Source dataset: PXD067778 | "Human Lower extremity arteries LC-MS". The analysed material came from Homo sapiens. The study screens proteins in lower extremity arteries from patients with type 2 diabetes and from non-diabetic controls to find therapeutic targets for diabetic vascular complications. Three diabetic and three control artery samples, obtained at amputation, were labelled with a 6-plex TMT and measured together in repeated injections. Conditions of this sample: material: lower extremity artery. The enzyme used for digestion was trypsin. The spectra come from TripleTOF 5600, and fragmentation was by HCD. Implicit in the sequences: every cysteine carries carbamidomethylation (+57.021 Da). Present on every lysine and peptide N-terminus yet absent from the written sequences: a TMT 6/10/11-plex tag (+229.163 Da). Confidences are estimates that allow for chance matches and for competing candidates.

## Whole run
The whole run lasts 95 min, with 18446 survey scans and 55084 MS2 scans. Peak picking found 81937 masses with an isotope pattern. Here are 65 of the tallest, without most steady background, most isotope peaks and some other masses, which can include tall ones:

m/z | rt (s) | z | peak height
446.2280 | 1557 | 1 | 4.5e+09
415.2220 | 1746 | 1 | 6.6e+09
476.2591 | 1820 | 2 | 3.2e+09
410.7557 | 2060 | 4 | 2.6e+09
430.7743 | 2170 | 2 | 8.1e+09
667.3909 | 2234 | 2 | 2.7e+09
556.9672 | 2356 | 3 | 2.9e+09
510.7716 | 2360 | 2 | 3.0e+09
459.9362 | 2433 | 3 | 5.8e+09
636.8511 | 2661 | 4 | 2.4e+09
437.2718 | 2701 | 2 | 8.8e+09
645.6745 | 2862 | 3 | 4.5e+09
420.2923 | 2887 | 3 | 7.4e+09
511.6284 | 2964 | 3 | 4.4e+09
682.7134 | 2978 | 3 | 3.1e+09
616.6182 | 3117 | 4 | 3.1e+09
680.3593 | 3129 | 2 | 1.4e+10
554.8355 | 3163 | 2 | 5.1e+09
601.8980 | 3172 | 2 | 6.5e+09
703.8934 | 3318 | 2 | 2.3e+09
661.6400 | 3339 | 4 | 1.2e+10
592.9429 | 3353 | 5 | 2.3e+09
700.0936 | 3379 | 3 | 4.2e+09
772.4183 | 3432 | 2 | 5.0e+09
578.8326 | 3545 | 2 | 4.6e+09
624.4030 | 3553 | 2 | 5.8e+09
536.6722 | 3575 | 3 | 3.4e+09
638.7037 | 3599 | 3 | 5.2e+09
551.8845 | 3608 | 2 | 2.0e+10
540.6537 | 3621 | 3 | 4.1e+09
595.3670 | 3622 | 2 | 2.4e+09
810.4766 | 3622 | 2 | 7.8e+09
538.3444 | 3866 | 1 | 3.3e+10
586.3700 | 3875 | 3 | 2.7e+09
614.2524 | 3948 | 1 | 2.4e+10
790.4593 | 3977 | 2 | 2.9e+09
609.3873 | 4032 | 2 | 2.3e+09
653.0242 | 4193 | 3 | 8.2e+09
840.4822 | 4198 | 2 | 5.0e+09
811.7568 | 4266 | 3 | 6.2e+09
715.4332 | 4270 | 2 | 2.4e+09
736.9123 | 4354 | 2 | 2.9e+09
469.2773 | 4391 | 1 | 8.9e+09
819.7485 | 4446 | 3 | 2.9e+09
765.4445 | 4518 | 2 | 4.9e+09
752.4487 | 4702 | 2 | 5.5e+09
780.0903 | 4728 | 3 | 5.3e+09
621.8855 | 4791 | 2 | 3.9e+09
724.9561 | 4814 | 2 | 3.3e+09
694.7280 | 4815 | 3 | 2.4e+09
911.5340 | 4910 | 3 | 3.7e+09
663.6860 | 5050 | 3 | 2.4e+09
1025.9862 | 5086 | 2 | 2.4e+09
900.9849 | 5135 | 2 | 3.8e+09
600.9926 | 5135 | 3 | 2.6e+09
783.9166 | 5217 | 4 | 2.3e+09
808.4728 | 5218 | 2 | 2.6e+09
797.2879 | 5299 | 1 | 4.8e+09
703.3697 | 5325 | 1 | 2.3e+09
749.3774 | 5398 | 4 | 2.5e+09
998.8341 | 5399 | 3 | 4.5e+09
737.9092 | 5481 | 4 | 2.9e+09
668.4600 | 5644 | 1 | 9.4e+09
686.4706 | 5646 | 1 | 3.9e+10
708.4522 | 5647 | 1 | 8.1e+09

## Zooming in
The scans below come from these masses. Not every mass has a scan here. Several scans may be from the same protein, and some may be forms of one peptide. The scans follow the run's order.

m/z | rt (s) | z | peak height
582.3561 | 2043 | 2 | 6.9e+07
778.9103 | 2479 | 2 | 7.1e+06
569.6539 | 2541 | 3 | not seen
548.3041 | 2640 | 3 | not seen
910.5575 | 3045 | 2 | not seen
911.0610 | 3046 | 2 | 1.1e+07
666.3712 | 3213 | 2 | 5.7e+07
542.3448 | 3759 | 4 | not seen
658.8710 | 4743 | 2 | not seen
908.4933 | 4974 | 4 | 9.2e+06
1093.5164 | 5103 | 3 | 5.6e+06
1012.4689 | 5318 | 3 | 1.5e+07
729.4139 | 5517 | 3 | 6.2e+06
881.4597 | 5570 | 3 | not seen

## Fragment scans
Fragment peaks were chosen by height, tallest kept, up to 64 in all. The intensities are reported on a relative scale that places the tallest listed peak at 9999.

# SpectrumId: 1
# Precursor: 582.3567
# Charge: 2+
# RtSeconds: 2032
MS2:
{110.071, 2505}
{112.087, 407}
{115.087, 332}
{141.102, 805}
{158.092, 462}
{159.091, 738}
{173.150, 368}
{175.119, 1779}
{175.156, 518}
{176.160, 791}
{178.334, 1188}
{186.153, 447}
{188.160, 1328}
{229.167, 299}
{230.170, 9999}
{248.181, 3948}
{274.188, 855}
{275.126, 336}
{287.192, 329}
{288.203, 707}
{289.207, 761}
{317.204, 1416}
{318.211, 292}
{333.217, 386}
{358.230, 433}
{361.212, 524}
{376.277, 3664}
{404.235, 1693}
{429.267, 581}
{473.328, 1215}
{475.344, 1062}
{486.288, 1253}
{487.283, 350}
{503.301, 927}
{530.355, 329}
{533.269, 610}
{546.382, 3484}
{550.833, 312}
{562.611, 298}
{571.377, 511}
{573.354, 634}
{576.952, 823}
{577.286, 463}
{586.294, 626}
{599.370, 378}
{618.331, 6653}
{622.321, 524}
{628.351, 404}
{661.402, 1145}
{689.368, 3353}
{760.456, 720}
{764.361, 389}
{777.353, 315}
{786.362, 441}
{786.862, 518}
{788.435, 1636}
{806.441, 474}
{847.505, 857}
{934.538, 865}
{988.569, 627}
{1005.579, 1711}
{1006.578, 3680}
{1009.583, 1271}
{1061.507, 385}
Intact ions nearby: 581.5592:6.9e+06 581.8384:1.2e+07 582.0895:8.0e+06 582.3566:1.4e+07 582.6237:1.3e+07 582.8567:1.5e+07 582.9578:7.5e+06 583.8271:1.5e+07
Annotated peaks: intact tag (230.170) | b4 (618.331) | y1 (376.277) | y3 (546.382) | b5 (689.368) | b2 (404.235) | b6 (788.435) | b1 (317.204) | y4 (661.402) | y2 (475.344) | b3 (503.301) | y6 (847.505) | a1 (289.207) | p-H2O^2 (573.354)
Interpretation: SSVDAVK
Match confidence: 99%
Protein: Collagen alpha-1(VI) chain (COL6A1, P12109)

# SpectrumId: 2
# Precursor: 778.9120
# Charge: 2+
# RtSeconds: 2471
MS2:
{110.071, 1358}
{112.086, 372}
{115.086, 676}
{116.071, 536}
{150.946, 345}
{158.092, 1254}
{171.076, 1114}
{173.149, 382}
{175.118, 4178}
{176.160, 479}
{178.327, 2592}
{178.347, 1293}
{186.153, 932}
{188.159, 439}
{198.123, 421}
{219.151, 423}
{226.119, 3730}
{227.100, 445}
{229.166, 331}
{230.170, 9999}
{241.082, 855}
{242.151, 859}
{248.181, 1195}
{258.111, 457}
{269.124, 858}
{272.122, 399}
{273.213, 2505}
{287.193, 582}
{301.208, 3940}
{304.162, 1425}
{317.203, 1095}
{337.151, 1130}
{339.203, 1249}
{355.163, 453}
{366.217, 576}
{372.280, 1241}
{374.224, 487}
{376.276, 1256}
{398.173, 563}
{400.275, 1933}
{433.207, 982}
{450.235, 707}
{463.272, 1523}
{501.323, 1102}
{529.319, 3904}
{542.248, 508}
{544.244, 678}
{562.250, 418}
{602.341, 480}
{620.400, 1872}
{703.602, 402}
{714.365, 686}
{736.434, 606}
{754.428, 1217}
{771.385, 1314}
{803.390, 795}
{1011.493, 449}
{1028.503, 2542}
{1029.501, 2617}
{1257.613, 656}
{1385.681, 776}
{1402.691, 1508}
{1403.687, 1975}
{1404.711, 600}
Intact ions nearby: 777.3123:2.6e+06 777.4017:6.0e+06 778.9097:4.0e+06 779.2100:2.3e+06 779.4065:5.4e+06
Annotated peaks: intact tag (230.170) | y1 (175.118) | b1 (301.208) | b3 (529.319) | y8 isotope (1029.501) | y8 (1028.503) | a1 (273.213) | b2 (400.275) | y2 (304.162) | y1-NH3 (158.092) | int PQL (339.203) | a2 (372.280) | b5 (754.428) | int EPQ-H2O (337.151) | a3 (501.323) | y3 (433.207) | y6 (803.390) | int EPQ (355.163) | y4 (562.250) | imm. R-NH3 (112.086)
Interpretation: AVEPQLQEEER
Match confidence: 99%
Protein: Phospholipid transfer protein (PLTP, P55058)

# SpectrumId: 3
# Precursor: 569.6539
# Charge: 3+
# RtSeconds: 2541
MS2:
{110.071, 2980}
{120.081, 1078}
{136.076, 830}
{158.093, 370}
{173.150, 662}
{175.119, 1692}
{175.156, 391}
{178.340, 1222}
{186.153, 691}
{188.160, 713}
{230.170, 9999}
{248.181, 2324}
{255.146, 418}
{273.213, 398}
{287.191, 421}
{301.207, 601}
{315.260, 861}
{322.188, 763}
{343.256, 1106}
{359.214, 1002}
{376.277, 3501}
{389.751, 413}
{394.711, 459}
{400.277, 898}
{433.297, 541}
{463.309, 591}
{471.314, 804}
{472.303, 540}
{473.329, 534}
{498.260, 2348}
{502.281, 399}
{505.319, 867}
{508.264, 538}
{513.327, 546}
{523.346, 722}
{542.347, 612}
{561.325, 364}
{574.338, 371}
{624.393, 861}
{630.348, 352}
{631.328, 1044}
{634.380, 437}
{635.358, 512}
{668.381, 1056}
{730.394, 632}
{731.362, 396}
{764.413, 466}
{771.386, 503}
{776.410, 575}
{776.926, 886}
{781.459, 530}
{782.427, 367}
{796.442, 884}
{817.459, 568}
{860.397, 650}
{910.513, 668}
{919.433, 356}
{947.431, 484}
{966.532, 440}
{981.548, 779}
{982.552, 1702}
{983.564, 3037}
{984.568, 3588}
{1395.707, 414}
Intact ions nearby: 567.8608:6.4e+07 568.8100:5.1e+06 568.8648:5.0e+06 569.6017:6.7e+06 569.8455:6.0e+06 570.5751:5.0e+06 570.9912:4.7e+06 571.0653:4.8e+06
Annotated peaks: -
Interpretation: not identified

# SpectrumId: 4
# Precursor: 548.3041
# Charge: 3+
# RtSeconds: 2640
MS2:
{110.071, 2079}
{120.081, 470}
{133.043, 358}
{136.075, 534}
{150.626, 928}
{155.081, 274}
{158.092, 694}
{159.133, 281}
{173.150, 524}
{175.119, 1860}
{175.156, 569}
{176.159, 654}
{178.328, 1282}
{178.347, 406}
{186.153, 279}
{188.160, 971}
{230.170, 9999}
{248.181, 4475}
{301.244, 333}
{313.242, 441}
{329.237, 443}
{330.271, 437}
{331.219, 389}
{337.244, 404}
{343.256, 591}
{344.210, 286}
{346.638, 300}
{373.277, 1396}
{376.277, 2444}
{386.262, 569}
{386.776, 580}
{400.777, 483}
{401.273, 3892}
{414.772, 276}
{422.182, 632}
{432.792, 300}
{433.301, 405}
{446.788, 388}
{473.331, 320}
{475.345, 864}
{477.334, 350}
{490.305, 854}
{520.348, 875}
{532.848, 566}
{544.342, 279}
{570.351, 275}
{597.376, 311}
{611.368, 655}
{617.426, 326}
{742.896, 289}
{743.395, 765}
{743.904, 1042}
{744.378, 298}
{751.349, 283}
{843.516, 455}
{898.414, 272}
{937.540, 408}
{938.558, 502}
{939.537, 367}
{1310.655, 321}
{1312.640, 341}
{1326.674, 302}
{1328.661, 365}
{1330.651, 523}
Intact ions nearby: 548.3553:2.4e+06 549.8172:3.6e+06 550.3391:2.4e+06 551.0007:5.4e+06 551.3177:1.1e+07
Annotated peaks: intact tag (230.170) | y1 (175.119) | b5^2 (490.305) | y1-NH3 (158.092) | b7^2 (611.368) | y3 (422.182) | imm. F (120.081) | b1 (331.219) | b4^2 (446.788) | imm. C(cam) (133.043) | y6 (751.349) | y7 (898.414)
Interpretation: TKGFSLESCR
Match confidence: 90%
Protein: Calpain-1 catalytic subunit (CAPN1, P07384)

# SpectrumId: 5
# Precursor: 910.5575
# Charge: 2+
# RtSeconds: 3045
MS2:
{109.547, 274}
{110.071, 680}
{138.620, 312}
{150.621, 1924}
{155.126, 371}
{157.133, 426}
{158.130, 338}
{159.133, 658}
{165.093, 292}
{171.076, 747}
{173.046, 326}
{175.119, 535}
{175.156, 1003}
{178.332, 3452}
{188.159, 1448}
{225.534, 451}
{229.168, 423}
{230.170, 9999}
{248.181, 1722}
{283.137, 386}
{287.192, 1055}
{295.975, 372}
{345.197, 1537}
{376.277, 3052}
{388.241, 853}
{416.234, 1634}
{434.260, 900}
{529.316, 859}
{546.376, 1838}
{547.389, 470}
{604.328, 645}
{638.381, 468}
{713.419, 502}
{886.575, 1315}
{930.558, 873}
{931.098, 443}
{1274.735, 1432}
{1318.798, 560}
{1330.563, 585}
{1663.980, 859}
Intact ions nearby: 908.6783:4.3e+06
Relative to scan 1, this peptide measures about 656.40 Da heavier. Shared peaks include that scan's y1 and y3. Shifted by that mass: scan 1's b4 to 1274.735 (b8 here).
Annotated peaks: intact tag (230.170) | y1 (376.277) | y3 (546.376) | b2 (416.234) | b1 (345.197) | b8 (1274.735) | b4 (886.575) | b3 (529.316) | a2 (388.241)
Interpretation: DALKSSVDAVK
Match confidence: 99%
Protein: Collagen alpha-1(VI) chain (COL6A1, P12109)

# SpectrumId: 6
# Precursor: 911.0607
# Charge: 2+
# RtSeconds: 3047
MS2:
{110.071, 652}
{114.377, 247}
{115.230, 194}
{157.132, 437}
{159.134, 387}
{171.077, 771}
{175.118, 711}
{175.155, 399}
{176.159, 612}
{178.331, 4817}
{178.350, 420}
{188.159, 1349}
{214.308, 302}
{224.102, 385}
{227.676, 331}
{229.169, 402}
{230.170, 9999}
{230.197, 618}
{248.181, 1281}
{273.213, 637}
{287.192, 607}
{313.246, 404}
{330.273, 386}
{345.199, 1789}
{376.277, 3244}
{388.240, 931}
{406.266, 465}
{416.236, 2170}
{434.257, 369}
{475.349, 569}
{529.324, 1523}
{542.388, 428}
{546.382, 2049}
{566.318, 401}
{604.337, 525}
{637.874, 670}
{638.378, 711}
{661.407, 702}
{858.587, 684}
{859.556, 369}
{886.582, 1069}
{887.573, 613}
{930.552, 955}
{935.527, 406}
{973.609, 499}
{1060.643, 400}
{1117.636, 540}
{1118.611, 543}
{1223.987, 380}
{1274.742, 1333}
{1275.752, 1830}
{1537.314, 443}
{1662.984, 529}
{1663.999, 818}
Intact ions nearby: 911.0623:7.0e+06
Annotated peaks: intact tag (230.170) | y1 (376.277) | b2 (416.236) | y3 (546.382) | b8 isotope (1275.752) | b1 (345.199) | b3 (529.324) | b8 (1274.742) | b4 (886.582) | a2 (388.240) | b8^2 isotope (638.378) | y4 (661.407) | a4 (858.587) | b8^2 (637.874) | y2 (475.349) | b5 (973.609) | int ALK (542.388) | b6 (1060.643)
Interpretation: DALKSSVDAVK picked at isotope +1
Match confidence: 99%
Protein: Collagen alpha-1(VI) chain (COL6A1, P12109)

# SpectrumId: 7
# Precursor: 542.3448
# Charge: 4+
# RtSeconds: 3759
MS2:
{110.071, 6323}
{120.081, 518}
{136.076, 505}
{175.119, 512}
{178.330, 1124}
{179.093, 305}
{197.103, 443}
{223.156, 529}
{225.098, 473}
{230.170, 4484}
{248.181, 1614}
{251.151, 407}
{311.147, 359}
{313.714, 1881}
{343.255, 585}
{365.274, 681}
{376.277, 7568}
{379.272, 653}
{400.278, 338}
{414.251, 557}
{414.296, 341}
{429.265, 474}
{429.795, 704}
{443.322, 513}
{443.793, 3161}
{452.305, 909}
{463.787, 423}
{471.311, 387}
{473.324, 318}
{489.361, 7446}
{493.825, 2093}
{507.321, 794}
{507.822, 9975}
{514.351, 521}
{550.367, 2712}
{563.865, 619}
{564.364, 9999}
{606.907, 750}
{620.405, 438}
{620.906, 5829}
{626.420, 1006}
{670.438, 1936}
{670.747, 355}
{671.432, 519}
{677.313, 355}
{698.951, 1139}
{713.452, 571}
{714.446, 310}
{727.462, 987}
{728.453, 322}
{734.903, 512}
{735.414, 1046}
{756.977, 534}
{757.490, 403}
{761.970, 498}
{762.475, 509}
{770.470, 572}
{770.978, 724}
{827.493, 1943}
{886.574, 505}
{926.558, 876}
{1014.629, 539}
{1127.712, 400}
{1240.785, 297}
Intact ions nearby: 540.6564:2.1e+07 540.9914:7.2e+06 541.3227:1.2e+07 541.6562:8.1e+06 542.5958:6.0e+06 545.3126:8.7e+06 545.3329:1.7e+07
Annotated peaks: b6^2 (564.364) | b5^2 (507.822) | y1 (376.277) | y2 (489.361) | imm. H (110.071) | b7^2 (620.906) | intact tag (230.170) | b4^2 (443.793) | y6 (827.493) | b8^2 (670.438) | y3^2 (313.714) | b9^2 (698.951) | y3 (626.420) | b10^2 (727.462) | y7 (926.558) | b11^2 (770.978) | b3^2 (379.272) | y5 (770.470) | y4 (713.452) | y6^2 (414.251) | b5 (1014.629) | int HL-CO (223.156) | y12^2 isotope (762.475) | b4 (886.574) | y12^2 (761.970) | int SH (225.098) | int SH-CO (197.103) | y7^2 (463.787) | int HL (251.151) | b6 (1127.712)
Interpretation: KGLEQLLVGGSHLK
Match confidence: 99%
Protein: Collagen alpha-1(VI) chain (COL6A1, P12109)

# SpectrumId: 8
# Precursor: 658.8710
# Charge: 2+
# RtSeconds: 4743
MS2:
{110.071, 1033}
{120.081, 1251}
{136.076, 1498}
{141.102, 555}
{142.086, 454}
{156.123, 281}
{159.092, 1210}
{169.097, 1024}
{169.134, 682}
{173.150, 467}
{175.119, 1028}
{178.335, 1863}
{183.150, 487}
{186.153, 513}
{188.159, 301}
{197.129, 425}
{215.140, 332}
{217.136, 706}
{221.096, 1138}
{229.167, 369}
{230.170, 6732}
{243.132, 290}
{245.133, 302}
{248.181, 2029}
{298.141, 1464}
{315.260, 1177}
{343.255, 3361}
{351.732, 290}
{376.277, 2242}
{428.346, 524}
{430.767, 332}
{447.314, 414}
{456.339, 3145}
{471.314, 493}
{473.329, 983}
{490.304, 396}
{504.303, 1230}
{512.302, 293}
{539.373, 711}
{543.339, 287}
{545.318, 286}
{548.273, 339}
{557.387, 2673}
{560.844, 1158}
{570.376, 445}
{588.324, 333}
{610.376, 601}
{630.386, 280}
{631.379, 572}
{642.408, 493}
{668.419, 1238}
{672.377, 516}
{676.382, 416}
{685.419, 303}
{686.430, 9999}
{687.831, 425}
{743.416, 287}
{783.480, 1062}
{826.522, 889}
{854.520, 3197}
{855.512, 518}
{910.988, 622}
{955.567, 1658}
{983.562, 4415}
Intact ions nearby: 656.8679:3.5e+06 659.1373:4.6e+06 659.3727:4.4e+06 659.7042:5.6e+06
Annotated peaks: b4 (686.430) | intact tag (230.170) | b7 (983.562) | b1 (343.255) | b6 (854.520) | b2 (456.339) | b3 (557.387) | a7 (955.567) | int EPA (298.141) | b4-H2O (668.419) | a1 (315.260) | y2 (221.096) | b5 (783.480) | int PA (169.097) | a6 (826.522) | b3-H2O (539.373) | int IM-CO (217.136) | int PA-CO (141.102) | a2 (428.346) | int IT-H2O (197.129) | int IT (215.140) | int IM (245.133) | int EI (243.132)
Interpretation: LITEPAEIMA
Match confidence: 99%
Protein: Adenylyl cyclase-associated protein 2 (CAP2, P40123)

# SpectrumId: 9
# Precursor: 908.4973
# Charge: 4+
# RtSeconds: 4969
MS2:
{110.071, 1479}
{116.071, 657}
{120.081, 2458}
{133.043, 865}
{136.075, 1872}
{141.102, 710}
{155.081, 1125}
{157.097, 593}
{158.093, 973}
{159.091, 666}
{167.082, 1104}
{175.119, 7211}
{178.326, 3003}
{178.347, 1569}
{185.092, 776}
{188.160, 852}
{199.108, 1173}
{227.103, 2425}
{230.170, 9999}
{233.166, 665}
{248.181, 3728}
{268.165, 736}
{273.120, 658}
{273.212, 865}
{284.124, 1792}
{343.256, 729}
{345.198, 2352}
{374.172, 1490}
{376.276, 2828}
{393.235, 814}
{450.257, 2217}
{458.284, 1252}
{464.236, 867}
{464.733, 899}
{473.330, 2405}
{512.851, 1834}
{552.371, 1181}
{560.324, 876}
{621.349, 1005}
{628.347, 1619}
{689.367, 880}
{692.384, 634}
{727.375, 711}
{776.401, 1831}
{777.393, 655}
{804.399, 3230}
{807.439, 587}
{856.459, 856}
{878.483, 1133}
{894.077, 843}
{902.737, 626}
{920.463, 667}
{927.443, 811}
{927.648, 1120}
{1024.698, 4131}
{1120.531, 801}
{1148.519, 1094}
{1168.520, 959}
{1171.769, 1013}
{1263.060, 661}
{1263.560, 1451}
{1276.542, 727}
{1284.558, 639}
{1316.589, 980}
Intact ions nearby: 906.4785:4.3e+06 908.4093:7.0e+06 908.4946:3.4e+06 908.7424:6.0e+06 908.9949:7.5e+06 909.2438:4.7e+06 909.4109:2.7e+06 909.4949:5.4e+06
Annotated peaks: intact tag (230.170) | y5 (1024.698) | b5 (804.399) | y1 (376.276) | imm. F (120.081) | y2 (473.330) | b2 (450.257) | imm. Y (136.075) | y5^2 (512.851) | a5 (776.401) | int PEF (374.172) | int PPK (552.371) | y4 (927.648) | b8 (1148.519) | y6 (1171.769) | b10 (1316.589) | imm. C(cam) (133.043) | b1 (393.235)
Interpretation: YGPPCPSCPAPEFLGGPSVFLFPPKPK
Match confidence: 90%
Protein: Immunoglobulin heavy constant gamma 4 (IGHG4, P01861)

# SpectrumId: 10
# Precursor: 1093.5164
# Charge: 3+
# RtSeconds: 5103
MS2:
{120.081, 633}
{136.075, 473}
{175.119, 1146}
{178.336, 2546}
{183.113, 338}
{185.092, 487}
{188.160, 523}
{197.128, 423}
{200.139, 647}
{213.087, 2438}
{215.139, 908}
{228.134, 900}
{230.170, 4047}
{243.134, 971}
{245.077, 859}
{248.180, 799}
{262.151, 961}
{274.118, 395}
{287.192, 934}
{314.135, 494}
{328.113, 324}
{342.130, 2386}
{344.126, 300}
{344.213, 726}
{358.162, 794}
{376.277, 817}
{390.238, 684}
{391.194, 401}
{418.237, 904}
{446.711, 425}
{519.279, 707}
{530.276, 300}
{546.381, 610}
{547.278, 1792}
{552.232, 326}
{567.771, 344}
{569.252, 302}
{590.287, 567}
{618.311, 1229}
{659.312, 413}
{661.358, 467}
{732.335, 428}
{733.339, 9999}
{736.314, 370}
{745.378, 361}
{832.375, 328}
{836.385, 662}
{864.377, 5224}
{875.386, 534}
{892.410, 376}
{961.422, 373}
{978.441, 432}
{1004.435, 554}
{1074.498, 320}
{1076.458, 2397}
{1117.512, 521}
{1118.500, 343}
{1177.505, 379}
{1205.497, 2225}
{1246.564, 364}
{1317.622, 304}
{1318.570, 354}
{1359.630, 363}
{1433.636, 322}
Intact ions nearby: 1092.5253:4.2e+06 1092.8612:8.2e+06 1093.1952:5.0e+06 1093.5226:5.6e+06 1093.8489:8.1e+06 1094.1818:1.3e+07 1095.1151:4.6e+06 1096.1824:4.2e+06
Annotated peaks: b5 (733.339) | b6 (864.377) | intact tag (230.170) | int PD (213.087) | b8 (1076.458) | int PDE (342.130) | b9 (1205.497) | b3 (547.278) | b4 (618.311) | y1 (175.119) | int EI (243.134) | y2 (262.151) | b1 (287.192) | int EI-CO (215.139) | b2 (418.237) | int IN (228.134) | int DE (245.077) | int DEI (358.162) | a3 (519.279) | a2 (390.238) | a6 (836.385) | int IN-CO (200.139) | y8-NH3 (1004.435) | y7-NH3 (875.386) | y9-NH3 (1117.512) | int PD-CO (185.092) | y7^2 (446.711) | y5-NH3 (659.312) | a9 (1177.505) | y7 (892.410) | b7 (961.422) | y10-NH3 (1246.564) | y11-NH3 (1359.630) | y12^2 (745.378) | y9^2 (567.771) | int PDEIN (569.252) | int DMP (344.126)
Interpretation: GMEADMPDEINIDELLELESEEERSR
Match confidence: 99%
Protein: Protein phosphatase 1 regulatory subunit 14A (PPP1R14A, Q96A00)

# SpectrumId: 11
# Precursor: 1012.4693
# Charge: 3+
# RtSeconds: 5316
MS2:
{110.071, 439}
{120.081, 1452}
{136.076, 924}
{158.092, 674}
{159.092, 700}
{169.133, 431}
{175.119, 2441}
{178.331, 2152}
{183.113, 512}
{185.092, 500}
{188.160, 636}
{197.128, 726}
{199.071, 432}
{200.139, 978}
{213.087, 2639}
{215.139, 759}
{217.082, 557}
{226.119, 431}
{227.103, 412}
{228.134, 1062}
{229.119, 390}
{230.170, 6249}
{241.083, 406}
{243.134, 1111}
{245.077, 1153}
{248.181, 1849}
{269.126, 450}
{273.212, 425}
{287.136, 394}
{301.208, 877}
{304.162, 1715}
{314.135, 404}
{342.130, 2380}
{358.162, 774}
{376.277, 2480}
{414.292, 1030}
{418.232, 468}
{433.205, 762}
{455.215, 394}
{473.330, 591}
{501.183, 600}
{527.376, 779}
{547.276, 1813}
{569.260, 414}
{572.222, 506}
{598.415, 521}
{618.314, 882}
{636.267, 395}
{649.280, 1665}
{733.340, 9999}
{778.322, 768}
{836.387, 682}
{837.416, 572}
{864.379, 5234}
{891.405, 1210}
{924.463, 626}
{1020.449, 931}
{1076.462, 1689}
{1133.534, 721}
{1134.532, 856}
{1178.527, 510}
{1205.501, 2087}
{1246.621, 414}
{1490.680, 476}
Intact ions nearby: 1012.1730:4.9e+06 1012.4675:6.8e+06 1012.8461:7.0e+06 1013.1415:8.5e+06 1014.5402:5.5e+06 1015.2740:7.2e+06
Against scan 10, this peptide measures about 243.14 Da lighter. Shared peaks include scan 10's b2, b3, b4, b5, b6, b8, b9 and y1. Shifted by that mass: scan 10's y7 to 649.280 (y5 here).
Annotated peaks: b5 (733.340) | intact tag (230.170) | b6 (864.379) | int PD (213.087) | y1 (175.119) | int PDE (342.130) | b9 (1205.501) | b3 (547.276) | y2 (304.162) | b8 (1076.462) | y5 (649.280) | y7 (891.405) | int DE (245.077) | int EI (243.134) | int IN (228.134) | int IN-CO (200.139) | y8 (1020.449) | b4 (618.314) | y9 isotope (1134.532) | int DEI (358.162) | y6 (778.322) | y3 (433.205) | int EI-CO (215.139) | y9 (1133.534) | a6 (836.387) | y1-NH3 (158.092) | int ES (217.082) | int PD-CO (185.092) | y12 (1490.680) | b2 (418.232) | int ES-H2O (199.071) | int PDEIN (569.260) | y10 (1246.621) | int PDEI (455.215) | y2-NH3 (287.136) | int ID (229.119)
Interpretation: GMEADMPDEINIDELLELESEEER
Match confidence: 99%
Protein: Protein phosphatase 1 regulatory subunit 14A (PPP1R14A, Q96A00)

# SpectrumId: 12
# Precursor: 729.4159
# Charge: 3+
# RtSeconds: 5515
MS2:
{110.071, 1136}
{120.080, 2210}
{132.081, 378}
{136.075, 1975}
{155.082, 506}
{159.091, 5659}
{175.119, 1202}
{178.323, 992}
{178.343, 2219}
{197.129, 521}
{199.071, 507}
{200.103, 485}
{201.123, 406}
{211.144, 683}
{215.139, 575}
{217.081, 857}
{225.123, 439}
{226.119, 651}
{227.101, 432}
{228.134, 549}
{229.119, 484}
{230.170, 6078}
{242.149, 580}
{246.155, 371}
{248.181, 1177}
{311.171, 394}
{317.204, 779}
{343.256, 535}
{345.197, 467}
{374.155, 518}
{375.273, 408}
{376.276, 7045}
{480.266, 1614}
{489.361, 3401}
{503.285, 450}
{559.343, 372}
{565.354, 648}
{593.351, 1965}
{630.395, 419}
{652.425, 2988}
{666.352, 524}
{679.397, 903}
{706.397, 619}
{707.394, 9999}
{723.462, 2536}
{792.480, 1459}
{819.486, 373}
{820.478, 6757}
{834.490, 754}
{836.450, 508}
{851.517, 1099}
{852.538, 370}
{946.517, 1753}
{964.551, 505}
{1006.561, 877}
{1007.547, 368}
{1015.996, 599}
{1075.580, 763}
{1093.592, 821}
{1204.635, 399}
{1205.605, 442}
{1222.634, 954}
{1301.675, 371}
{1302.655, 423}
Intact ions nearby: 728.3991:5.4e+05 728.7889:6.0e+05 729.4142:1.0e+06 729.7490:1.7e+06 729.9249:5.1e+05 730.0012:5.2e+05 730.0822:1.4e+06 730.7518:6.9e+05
Annotated peaks: b4 (707.394) | y1 (376.276) | b5 (820.478) | intact tag (230.170) | imm. W (159.091) | y2 (489.361) | y3 (652.425) | y4 (723.462) | imm. Y (136.075) | b3 (593.351) | b2 (480.266) | a5 (792.480) | y5 (851.517) | b8 (1222.634) | a4 (679.397) | b6 (1006.561) | int SE (217.081) | b7 (1093.592) | b1 (317.204) | b7-H2O (1075.580) | y5-NH3 (834.490) | a3 (565.354) | int LQ (242.149) | int LN (228.134) | int SE-H2O (199.071) | int QA (200.103) | b8-NH3 (1205.605)
Interpretation: SYLNIWSELQAYIK
Match confidence: 99%
Protein: Adenylyl cyclase-associated protein 2 (CAP2, P40123)

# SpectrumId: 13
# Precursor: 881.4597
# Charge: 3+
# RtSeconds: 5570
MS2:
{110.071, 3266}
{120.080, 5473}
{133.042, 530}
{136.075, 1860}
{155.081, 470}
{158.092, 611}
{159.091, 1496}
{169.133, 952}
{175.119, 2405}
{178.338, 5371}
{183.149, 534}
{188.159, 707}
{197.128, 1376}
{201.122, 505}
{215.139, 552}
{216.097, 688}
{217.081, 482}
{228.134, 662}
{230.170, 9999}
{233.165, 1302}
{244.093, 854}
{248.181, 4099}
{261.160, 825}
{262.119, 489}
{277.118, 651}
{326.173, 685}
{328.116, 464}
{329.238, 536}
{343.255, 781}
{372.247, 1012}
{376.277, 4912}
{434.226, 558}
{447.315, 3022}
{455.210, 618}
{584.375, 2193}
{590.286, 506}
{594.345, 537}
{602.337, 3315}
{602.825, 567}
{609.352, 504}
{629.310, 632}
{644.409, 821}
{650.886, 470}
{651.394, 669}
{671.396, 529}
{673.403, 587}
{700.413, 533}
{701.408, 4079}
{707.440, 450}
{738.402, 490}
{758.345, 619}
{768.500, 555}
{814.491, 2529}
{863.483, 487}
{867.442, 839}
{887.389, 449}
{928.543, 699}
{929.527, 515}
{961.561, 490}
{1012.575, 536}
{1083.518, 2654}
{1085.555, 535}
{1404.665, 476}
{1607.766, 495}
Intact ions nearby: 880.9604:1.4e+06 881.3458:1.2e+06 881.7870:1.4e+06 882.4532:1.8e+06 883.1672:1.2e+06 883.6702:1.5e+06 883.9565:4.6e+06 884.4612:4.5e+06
Annotated peaks: intact tag (230.170) | imm. F (120.080) | b5 (701.408) | b4 (602.337) | y9 (1083.518) | b6 (814.491) | y1 (175.119) | imm. Y (136.075) | int PVE (326.173) | y5 (629.310) | y6 (758.345) | y1-NH3 (158.092) | y18^2 (1085.555) | y10-NH3^2 (590.286) | b7 (961.561) | y7 (887.389)
Interpretation: SGVEVLFNELEIPVEEYSFGR
Match confidence: 99%
Protein: Unconventional myosin-Ib (MYO1B, O43795)

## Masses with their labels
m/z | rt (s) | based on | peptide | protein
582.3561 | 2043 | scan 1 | SSVDAVK | COL6A1
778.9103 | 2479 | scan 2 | AVEPQLQEEER | PLTP
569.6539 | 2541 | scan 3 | unlabelled | -
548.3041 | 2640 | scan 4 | TKGFSLESCR | CAPN1
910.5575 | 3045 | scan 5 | DALKSSVDAVK | COL6A1
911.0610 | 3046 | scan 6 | DALKSSVDAVK picked at isotope +1 | COL6A1
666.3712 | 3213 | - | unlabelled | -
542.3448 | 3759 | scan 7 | KGLEQLLVGGSHLK | COL6A1
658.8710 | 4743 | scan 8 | LITEPAEIMA | CAP2
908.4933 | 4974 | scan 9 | YGPPCPSCPAPEFLGGPSVFLFPPKPK | IGHG4
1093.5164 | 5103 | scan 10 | GMEADMPDEINIDELLELESEEERSR | PPP1R14A
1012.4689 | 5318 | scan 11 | GMEADMPDEINIDELLELESEEER | PPP1R14A
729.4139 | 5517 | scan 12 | SYLNIWSELQAYIK | CAP2
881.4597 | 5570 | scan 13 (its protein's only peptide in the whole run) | SGVEVLFNELEIPVEEYSFGR | MYO1B (rests on one peptide)

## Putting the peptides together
- Scans 1, 5, 6 and 7: 3 peptides of Collagen alpha-1(VI) chain (COL6A1, P12109). These scans cover residues 111-121 and 135-148 of its 1028 residues.
- Scans 8 and 12: 2 peptides of Adenylyl cyclase-associated protein 2 (CAP2, P40123). These scans cover residues 187-200 and 468-477 of its 477 residues.
- Scans 10 and 11: 2 peptides of Protein phosphatase 1 regulatory subunit 14A (PPP1R14A, Q96A00). These scans cover residues 66-91 of its 147 residues.